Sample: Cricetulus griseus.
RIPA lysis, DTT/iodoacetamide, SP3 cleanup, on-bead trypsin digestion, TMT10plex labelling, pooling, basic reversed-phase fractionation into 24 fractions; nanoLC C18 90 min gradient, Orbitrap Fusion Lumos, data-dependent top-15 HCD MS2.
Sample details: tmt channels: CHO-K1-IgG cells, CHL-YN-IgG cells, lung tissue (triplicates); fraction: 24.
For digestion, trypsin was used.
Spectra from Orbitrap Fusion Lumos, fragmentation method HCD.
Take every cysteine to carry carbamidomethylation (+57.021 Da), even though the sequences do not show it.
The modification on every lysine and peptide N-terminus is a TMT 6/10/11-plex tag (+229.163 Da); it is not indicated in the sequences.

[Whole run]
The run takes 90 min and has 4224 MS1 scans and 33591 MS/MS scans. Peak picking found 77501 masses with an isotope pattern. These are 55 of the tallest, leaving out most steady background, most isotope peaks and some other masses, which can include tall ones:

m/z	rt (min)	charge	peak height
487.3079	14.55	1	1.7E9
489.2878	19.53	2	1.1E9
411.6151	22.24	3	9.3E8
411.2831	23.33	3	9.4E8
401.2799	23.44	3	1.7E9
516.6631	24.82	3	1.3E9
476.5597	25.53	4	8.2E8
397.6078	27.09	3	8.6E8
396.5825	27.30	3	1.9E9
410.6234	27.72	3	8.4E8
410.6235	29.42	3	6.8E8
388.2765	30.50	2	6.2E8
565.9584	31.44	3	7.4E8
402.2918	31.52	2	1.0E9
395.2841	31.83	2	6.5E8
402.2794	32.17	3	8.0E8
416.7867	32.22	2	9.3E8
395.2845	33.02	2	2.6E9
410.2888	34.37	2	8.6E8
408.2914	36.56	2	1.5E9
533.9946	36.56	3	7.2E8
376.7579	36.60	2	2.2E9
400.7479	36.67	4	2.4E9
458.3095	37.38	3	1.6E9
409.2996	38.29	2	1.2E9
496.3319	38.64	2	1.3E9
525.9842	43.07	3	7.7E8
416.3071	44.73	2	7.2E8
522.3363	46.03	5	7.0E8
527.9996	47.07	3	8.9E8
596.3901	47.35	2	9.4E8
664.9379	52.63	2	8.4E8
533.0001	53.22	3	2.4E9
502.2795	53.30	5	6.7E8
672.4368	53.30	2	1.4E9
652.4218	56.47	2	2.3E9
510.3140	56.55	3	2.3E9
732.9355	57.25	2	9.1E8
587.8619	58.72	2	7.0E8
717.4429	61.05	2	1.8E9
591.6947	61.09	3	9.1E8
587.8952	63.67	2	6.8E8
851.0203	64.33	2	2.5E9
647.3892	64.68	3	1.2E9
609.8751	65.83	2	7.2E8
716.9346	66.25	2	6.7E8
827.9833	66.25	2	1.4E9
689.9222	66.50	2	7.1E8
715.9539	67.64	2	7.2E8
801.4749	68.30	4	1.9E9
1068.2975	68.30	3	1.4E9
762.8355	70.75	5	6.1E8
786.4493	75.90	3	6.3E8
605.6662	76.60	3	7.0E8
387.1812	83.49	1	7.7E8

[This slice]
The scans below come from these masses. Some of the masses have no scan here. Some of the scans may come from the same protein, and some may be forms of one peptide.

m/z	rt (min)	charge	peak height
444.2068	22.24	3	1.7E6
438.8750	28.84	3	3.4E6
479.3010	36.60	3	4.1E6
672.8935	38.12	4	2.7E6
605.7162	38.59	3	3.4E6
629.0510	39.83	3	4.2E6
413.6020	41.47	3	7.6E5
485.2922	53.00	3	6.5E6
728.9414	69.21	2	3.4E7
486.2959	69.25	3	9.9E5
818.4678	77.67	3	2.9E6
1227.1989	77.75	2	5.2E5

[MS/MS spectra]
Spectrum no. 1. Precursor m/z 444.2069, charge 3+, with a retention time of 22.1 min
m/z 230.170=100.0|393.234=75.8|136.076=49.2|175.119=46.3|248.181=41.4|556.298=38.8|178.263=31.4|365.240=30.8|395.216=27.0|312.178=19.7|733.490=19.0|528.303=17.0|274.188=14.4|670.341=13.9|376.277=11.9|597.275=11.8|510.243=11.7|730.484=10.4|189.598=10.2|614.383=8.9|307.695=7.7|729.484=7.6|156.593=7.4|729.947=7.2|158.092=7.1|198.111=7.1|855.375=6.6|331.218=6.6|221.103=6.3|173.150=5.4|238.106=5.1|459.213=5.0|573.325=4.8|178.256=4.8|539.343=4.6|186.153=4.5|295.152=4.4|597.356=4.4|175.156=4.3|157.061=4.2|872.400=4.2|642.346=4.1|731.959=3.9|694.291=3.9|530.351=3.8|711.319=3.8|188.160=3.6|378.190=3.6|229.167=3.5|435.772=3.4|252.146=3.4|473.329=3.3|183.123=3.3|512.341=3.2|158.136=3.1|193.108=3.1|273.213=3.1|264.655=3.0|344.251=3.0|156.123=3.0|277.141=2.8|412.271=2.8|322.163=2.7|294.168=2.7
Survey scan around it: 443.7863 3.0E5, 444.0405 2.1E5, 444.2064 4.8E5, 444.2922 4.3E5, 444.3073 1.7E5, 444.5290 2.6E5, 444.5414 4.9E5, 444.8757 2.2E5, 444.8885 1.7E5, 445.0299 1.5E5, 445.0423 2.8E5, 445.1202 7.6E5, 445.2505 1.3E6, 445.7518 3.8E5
Fragment ions:
230.17: tag ion
393.23: b1
136.08: imm(Y)
175.12: y1
556.30: b2
365.24: a1
395.22: y3-CH4SO
312.18: y2
528.30: a2
670.34: b3
597.28: y5-CH4SO
510.24: y4-CH4SO
156.59: y2^2
158.09: y1-NH3
855.38: b5-NH3
459.21: y3
295.15: y2-NH3
872.40: b5
642.35: a3
711.32: y6-CH4SO
294.17: y2-H2O
Best match: YYNSDM(ox)HR (confident, 99%)
From: Exosome complex component 10 (H671_2g6267, A0A061IDI5)

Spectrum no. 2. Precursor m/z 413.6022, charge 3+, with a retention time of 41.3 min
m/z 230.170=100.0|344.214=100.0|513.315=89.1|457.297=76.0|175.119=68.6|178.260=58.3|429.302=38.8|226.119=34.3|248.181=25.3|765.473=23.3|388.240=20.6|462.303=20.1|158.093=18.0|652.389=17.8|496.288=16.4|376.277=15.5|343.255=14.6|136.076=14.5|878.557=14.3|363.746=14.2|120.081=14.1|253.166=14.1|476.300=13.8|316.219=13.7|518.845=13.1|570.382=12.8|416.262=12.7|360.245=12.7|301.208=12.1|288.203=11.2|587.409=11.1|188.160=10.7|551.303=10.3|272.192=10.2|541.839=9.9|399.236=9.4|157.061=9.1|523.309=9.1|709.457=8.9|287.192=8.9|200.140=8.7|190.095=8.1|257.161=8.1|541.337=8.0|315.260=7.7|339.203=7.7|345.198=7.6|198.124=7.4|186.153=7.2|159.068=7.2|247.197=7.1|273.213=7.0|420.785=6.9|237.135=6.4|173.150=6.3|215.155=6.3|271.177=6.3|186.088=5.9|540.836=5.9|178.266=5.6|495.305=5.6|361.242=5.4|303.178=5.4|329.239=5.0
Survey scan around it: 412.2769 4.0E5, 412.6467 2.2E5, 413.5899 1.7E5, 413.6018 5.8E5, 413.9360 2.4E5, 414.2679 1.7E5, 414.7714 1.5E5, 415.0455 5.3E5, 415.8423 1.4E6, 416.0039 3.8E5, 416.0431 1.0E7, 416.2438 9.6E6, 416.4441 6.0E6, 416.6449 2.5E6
Fragment ions:
230.17: tag ion
344.21: b1
513.32: y4
457.30: b2
175.12: y1
429.30: a2
226.12: int(PQ)
765.47: y6-NH3
158.09: y1-NH3
652.39: y5-NH3
496.29: y4-NH3
878.56: y7-NH3
363.75: b4^2
476.30: b6^2
316.22: a1
570.38: b3
416.26: y3
288.20: y2
399.24: y3-NH3
709.46: b4-NH3
257.16: y4^2
339.20: int(PQL)
198.12: int(PQ-CO)
271.18: y2-NH3
495.31: y4-H2O
Best match: NILRPQLR (confident, 99%)
From: Exosome complex component 10 (H671_2g6267, A0A061IDI5)

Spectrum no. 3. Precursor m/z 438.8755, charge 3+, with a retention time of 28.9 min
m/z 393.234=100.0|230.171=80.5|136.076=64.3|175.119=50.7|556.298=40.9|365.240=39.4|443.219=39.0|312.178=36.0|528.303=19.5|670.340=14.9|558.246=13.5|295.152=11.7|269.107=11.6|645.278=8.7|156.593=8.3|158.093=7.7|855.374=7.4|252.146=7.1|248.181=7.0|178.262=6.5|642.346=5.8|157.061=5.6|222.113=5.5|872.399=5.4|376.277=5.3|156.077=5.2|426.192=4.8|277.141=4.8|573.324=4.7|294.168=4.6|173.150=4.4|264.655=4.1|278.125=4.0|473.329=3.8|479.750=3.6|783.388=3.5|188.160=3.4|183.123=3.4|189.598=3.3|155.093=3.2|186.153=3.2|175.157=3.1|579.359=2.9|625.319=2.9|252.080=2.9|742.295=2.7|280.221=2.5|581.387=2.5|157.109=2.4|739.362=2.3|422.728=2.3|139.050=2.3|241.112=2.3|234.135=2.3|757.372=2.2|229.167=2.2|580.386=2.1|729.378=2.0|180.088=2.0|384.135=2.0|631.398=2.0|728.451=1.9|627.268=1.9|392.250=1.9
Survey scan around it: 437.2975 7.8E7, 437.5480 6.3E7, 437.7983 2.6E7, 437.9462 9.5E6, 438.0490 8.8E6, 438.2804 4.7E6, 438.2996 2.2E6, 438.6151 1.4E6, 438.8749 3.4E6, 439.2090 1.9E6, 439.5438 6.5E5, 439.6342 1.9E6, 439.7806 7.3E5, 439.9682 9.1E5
Relative to scan 1, this peptide measures about 15.99 Da lighter. Shared peaks include that scan's b1, b2, b3, b5, y1, y2 and y2^2. Moved by the same mass: that scan's y3 to 443.22.
Fragment ions:
393.23: b1
230.17: tag ion
136.08: imm(Y)
175.12: y1
556.30: b2
365.24: a1
443.22: y3
312.18: y2
528.30: a2
670.34: b3
558.25: y4
295.15: y2-NH3
269.11: int(MH)
645.28: y5
156.59: y2^2
158.09: y1-NH3
855.37: b5-NH3
642.35: a3
222.11: y3^2
872.40: b5
426.19: y3-NH3
294.17: y2-H2O
742.30: y6-NH3
157.11: y1-H2O
739.36: b4-H2O
241.11: int(MH-CO)
757.37: b4
729.38: a4
384.14: int(DMH)
627.27: y5-H2O
Best match: YYNSDMHR (confident, 99%)
From: Exosome complex component 10 (H671_2g6267, A0A061IDI5)

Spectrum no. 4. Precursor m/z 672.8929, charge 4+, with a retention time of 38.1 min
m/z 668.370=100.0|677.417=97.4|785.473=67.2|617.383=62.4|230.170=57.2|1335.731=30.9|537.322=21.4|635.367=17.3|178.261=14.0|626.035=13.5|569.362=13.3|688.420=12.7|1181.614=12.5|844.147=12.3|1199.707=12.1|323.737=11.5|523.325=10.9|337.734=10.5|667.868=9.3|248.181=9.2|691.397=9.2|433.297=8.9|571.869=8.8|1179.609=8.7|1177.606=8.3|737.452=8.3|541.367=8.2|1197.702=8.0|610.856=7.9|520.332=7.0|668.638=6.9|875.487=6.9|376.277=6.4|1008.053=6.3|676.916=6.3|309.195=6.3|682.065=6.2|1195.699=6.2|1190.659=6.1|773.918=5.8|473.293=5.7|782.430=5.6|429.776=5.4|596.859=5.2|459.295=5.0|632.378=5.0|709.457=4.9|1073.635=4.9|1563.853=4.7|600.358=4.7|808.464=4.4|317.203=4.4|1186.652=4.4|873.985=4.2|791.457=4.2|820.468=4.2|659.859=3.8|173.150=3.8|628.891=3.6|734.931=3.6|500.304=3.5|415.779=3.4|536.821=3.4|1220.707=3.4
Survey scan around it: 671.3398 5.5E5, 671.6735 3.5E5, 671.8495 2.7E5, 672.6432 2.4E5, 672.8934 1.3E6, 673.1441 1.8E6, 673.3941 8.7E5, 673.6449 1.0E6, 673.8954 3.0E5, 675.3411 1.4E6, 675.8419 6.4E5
Fragment ions:
668.37: b8^2
677.42: y9^2
785.47: y6
617.38: y4
230.17: tag ion
1335.73: b8
537.32: b6^2
635.37: b11^3
569.36: int(PNK)
688.42: y5
337.73: b2^2
691.40: b13^3
433.30: y2
571.87: y7^2
737.45: int(PNKPA)
610.86: b7^2
520.33: y3
668.64: precursor-NH3^4
376.28: y1
1008.05: y15^2
309.20: y4^2
773.92: b10^2
473.29: b5^2
429.78: b4^2
1073.64: b6
600.36: y4-NH3
808.46: y11^2
317.20: b1
791.46: y16^3
659.86: b8-NH3^2
628.89: y8^2
734.93: y10^2
1220.71: b7
Best match: SKPSSQFDPNKPAPSGK (confident, 99%)
From: Exosome complex component 10 (H671_2g6267, A0A061IDI5)

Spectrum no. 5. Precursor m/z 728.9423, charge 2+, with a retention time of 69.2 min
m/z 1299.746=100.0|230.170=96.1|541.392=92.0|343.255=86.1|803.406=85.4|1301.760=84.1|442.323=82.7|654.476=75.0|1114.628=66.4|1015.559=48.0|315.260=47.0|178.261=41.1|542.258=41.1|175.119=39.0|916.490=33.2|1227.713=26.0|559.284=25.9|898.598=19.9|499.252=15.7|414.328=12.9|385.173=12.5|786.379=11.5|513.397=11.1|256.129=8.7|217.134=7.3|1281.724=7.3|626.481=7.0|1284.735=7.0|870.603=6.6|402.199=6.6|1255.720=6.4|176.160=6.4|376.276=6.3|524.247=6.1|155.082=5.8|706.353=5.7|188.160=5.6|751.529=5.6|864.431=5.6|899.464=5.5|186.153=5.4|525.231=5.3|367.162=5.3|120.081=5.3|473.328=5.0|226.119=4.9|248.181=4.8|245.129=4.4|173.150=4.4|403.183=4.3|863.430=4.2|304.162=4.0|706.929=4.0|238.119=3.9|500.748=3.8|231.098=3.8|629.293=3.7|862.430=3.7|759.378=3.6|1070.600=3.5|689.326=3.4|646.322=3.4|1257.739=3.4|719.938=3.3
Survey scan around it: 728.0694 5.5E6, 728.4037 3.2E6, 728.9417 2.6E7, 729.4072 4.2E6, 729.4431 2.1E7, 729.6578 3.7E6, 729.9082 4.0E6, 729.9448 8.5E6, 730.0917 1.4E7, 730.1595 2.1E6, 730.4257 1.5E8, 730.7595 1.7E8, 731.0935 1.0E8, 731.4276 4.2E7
Fragment ions:
230.17: tag ion
541.39: b3
343.26: b1
803.41: y7
442.32: b2
654.48: b4
1114.63: y10
1015.56: y9
315.26: a1
542.26: y5-NH3
175.12: y1
916.49: y8
559.28: y5
898.60: b6
414.33: a2
385.17: int(PGTE)
786.38: y7-NH3
513.40: a3
256.13: int(PGT)
217.13: int(PF-CO)
626.48: a4
870.60: a6
155.08: int(PG)
706.35: y6
751.53: b5
899.46: y8-NH3
120.08: imm(F)
245.13: int(PF)
304.16: y2
238.12: int(PGT-H2O)
231.10: int(TE)
629.29: int(PFPGTE)
689.33: y6-NH3
719.94: precursor-H2O^2
Best match: LVVLPFPGTER (confident, 99%)
From: Fetuin-B-like protein (H671_4g12666, A0A061I2I4)

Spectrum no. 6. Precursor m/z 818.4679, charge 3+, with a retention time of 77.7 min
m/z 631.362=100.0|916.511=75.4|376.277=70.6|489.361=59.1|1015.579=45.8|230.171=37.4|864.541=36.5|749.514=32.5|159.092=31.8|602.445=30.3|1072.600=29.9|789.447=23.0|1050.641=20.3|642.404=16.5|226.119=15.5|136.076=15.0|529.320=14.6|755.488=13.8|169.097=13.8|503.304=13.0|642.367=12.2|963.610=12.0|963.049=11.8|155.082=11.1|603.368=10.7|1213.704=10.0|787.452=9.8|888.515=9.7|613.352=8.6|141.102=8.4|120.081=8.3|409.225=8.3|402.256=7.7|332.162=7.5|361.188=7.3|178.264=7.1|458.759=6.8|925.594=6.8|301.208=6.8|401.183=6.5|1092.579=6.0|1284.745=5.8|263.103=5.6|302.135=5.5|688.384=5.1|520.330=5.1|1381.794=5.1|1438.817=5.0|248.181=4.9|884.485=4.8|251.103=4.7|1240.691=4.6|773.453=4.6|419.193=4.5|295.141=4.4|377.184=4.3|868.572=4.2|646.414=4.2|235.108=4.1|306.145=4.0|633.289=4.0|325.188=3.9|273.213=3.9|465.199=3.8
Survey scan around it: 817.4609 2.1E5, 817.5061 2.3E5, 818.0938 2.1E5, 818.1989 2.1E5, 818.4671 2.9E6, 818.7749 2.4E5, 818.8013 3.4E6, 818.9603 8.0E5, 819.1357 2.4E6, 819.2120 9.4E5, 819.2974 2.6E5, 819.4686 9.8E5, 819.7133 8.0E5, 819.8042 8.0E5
Fragment ions:
631.36: b4
916.51: b6
376.28: y1
489.36: y2
1015.58: b7
230.17: tag ion
864.54: y5
749.51: y4
159.09: imm(W)
602.45: y3
1072.60: b8
1050.64: y7
226.12: int(GPA)
136.08: imm(Y)
169.10: int(PA)
503.30: b3
963.61: y6
155.08: int(GP)
603.37: a4
1213.70: y8
888.52: a6
613.35: b4-H2O
141.10: int(PA-CO)
120.08: imm(F)
402.26: b2
332.16: int(PAY)
301.21: b1
1284.75: y9
263.10: int(DF)
302.14: int(SVD)
1381.79: y10
1438.82: y11
251.10: int(YS)
1240.69: b10
419.19: int(PAYS)
235.11: int(AY)
633.29: int(PAYSVD)
325.19: int(VGPA)
273.21: a1
465.20: int(YSVD)
Best match: ATTQWVVGPAYSVDFLIK (confident, 99%)
From: Fetuin-B-like protein (H671_4g12666, A0A061I2I4)
Apparently also in the isolation window: DLAILLGMLDPAEKDDKGM(ox)PVTAR (4+, m/z 818.96): b3 529.32, b4 642.40, b5 755.49, b6 868.57, b7 925.59

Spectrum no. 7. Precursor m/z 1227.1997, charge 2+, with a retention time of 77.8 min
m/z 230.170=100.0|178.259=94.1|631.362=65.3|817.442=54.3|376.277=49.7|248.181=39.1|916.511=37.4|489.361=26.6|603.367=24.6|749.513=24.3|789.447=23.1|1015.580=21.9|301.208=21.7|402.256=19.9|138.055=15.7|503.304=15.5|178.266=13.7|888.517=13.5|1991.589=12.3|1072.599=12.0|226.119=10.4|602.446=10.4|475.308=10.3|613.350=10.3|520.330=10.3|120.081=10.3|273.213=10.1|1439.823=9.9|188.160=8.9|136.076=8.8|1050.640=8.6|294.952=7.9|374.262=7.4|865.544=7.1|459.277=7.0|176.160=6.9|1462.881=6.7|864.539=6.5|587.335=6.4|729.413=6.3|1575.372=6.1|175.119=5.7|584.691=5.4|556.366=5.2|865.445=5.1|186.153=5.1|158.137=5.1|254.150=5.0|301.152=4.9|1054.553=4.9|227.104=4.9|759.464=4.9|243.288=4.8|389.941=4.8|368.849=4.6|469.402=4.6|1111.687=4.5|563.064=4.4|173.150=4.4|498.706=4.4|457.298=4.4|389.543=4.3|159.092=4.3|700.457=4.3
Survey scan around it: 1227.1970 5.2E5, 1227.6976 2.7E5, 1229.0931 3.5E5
The same neutral mass as scan 6, in a different charge state and at about the same time. Shared peaks include scan 6's b7, b8, y1, y2, y3, y4, y5 and y7.
Fragment ions:
230.17: tag ion
631.36: b4
817.44: b5
376.28: y1
916.51: b6
489.36: y2
603.37: a4
749.51: y4
789.45: a5
1015.58: b7
301.21: b1
402.26: b2
503.30: b3
888.52: a6
1072.60: b8
226.12: int(GPA)
602.45: y3
475.31: a3
613.35: b4-H2O
120.08: imm(F)
273.21: a1
136.08: imm(Y)
1050.64: y7
374.26: a2
865.54: y5+i
864.54: y5
254.15: int(VGP)
159.09: imm(W)
Best match: ATTQWVVGPAYSVDFLIK (confident, 99%)
From: Fetuin-B-like protein (H671_4g12666, A0A061I2I4)

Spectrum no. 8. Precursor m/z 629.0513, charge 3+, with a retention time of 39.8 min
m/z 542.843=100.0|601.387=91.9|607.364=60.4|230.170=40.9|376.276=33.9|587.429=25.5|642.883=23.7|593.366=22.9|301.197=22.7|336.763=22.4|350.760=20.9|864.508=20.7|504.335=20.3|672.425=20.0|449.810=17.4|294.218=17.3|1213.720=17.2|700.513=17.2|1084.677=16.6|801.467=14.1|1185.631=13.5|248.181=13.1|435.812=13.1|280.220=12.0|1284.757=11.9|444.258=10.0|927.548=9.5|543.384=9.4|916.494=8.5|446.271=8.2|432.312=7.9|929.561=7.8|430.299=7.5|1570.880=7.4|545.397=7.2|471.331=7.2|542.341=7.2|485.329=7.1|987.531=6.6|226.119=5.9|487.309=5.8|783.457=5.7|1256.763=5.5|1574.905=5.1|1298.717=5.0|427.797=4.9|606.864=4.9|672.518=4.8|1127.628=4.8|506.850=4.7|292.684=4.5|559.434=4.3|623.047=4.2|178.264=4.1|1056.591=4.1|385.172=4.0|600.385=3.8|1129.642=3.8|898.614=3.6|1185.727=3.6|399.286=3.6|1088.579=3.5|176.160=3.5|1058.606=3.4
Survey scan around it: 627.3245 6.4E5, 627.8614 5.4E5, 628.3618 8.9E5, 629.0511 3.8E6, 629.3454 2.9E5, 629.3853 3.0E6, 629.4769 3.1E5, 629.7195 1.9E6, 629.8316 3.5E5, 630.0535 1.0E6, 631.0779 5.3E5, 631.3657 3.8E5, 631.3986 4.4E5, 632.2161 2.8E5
Fragment ions:
542.84: b6^2
601.39: y3
607.36: b7^2
230.17: tag ion
376.28: y1
587.43: b1
642.88: b8^2
301.20: y3^2
350.76: b2^2
504.34: y2
672.43: y4
449.81: b4^2
294.22: b1^2
1213.72: b7
700.51: b2
1084.68: b6
801.47: y5
1185.63: y9
1284.76: b8
916.49: y6
485.33: b5^2
987.53: y7
226.12: int(PQ)
487.31: y2-NH3
783.46: y5-H2O
1256.76: a8
1298.72: y10
672.52: a2
292.68: y3-NH3^2
559.43: a1
623.05: precursor-H2O^3
385.17: int(PTAD)
898.61: b4
1185.73: a7
399.29: b3^2
1088.58: y8
Best match: KLPTADEAPQK (confident, 99%)
From: Fetuin-B-like protein (H671_4g12666, A0A061I2I4)

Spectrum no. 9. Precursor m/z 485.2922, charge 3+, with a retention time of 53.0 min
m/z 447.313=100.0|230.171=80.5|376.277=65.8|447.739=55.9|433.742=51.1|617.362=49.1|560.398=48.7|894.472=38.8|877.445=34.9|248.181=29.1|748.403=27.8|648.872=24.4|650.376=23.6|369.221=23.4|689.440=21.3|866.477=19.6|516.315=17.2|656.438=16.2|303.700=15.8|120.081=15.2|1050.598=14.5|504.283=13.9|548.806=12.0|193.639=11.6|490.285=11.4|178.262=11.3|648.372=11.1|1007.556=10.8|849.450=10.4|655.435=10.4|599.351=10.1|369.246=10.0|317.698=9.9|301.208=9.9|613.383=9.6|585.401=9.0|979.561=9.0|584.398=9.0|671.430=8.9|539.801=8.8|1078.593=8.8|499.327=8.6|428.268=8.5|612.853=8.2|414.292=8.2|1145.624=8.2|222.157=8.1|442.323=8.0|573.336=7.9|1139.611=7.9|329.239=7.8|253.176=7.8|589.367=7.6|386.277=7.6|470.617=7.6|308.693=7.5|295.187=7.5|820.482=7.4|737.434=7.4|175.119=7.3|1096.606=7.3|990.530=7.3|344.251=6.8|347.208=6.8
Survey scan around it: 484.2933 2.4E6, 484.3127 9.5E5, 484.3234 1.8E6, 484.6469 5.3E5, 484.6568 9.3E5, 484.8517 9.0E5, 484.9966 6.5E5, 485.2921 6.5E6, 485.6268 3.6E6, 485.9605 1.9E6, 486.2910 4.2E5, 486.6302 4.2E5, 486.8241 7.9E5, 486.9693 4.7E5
Fragment ions:
447.31: y2
230.17: tag ion
376.28: y1
447.74: b5^2
617.36: b3-NH3
560.40: y3
894.47: b5
877.45: b5-NH3
748.40: b4-NH3
689.44: y4
866.48: a5
516.32: b2-NH3
120.08: imm(F)
1050.60: a7
504.28: b6^2
193.64: b1^2
1007.56: b6
317.70: b3^2
979.56: a6
671.43: y4-H2O
539.80: b7^2
1078.59: b7
386.28: b1
308.69: b3-H2O^2
820.48: y5
990.53: b6-NH3
Best match: RFTMELAK (confident, 99%)
From: Glutamate dehydrogenase 1, mitochondrial (Glud1, A0A8C2MML4)

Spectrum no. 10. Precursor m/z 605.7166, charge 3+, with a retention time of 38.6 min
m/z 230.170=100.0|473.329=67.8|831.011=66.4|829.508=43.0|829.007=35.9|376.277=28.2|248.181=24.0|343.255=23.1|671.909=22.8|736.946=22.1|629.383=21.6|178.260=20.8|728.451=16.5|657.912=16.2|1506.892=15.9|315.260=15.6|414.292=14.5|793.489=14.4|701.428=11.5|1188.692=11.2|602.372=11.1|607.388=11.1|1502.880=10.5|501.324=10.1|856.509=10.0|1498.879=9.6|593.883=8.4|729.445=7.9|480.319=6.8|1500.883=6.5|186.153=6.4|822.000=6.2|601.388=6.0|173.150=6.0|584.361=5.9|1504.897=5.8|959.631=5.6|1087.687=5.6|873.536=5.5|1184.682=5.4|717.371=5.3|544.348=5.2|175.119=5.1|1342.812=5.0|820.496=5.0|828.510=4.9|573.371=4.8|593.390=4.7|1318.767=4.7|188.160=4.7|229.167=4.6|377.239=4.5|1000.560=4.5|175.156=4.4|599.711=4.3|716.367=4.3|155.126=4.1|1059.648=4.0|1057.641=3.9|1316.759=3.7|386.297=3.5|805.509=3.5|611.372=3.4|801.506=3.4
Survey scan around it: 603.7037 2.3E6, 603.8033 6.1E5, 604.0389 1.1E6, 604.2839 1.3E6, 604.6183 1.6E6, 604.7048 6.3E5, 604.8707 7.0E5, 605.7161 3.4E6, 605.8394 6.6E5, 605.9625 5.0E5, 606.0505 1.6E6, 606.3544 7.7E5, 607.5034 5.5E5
Fragment ions:
230.17: tag ion
473.33: y2
376.28: y1
343.26: b1
671.91: b8^2
736.95: y9^2
629.38: b4
728.45: b5
657.91: y7^2
315.26: a1
414.29: b2
701.43: y8^2
602.37: y3
607.39: b7^2
501.32: b3
856.51: b6
593.88: y6^2
480.32: y4^2
601.39: a4
584.36: y3-H2O
959.63: y4
1087.69: y5
544.35: y5^2
1342.81: b8
828.51: a6
599.71: precursor-H2O^3
386.30: a2
611.37: b4-H2O
Best match: LASQVQKEPK (confident, 99%)
From: Exosome complex component 10 (H671_2g6267, A0A061IDI5)

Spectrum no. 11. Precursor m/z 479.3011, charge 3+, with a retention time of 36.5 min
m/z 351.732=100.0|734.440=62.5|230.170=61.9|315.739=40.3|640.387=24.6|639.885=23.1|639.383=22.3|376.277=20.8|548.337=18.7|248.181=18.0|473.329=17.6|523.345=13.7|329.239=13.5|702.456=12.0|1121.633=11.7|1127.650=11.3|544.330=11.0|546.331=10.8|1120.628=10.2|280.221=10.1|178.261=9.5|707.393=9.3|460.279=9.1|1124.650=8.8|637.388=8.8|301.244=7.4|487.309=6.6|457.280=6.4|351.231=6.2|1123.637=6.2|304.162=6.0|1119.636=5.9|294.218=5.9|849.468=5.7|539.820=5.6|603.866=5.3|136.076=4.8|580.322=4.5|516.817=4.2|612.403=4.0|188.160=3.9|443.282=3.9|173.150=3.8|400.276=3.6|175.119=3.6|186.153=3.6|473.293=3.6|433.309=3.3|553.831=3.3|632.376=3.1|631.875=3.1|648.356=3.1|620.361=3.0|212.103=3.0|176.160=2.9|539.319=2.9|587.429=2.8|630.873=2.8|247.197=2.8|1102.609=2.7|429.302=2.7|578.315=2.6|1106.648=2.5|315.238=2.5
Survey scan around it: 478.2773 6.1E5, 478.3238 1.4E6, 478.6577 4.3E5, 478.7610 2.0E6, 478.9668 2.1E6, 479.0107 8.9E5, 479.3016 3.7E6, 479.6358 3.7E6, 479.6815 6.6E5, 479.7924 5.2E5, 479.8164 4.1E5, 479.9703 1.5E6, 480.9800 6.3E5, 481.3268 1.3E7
Fragment ions:
230.17: tag ion
376.28: y1
473.33: y2
329.24: b1
707.39: b5
301.24: a1
487.31: b3
136.08: imm(Y)
612.40: y3-NH3
400.28: b2
473.29: precursor-NH3^3
553.83: y8^2
1106.65: y8
Best match: VASYGVRPK selected as M+1 (leaning, 80%)
From: Complement C2 (H671_1g2773, A0A061IN60), if the peptide is right

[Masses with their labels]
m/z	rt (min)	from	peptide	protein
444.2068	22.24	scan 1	YYNSDM(ox)HR	Exosome complex component 10 (A0A061IDI5)
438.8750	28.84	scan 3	YYNSDMHR	Exosome complex component 10 (A0A061IDI5)
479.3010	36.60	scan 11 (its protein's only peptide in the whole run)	VASYGVRPK selected as M+1 (uncertain)	Complement C2 (A0A061IN60), if the peptide is right (rests on one peptide)
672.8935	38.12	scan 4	SKPSSQFDPNKPAPSGK	Exosome complex component 10 (A0A061IDI5)
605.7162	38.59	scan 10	LASQVQKEPK	Exosome complex component 10 (A0A061IDI5)
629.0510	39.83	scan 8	KLPTADEAPQK	Fetuin-B-like protein (A0A061I2I4)
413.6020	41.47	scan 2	NILRPQLR	Exosome complex component 10 (A0A061IDI5)
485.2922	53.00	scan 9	RFTMELAK	Glud1
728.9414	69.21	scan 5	LVVLPFPGTER	Fetuin-B-like protein (A0A061I2I4)
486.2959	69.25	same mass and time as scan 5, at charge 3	LVVLPFPGTER	Fetuin-B-like protein (A0A061I2I4)
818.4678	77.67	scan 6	ATTQWVVGPAYSVDFLIK	Fetuin-B-like protein (A0A061I2I4)
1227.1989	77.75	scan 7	ATTQWVVGPAYSVDFLIK	Fetuin-B-like protein (A0A061I2I4)

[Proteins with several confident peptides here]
- Scans 1, 2, 3, 4 and 10: 4 peptides of Exosome complex component 10 (H671_2g6267, A0A061IDI5). These scans cover residues 179-186, 726-735, 834-850 and 1108-1115 of its 1165 residues.
- Scans 5, 6, 7 and 8: 3 peptides of Fetuin-B-like protein (H671_4g12666, A0A061I2I4). These scans cover residues 224-241, 312-322 and 391-401 of its 420 residues.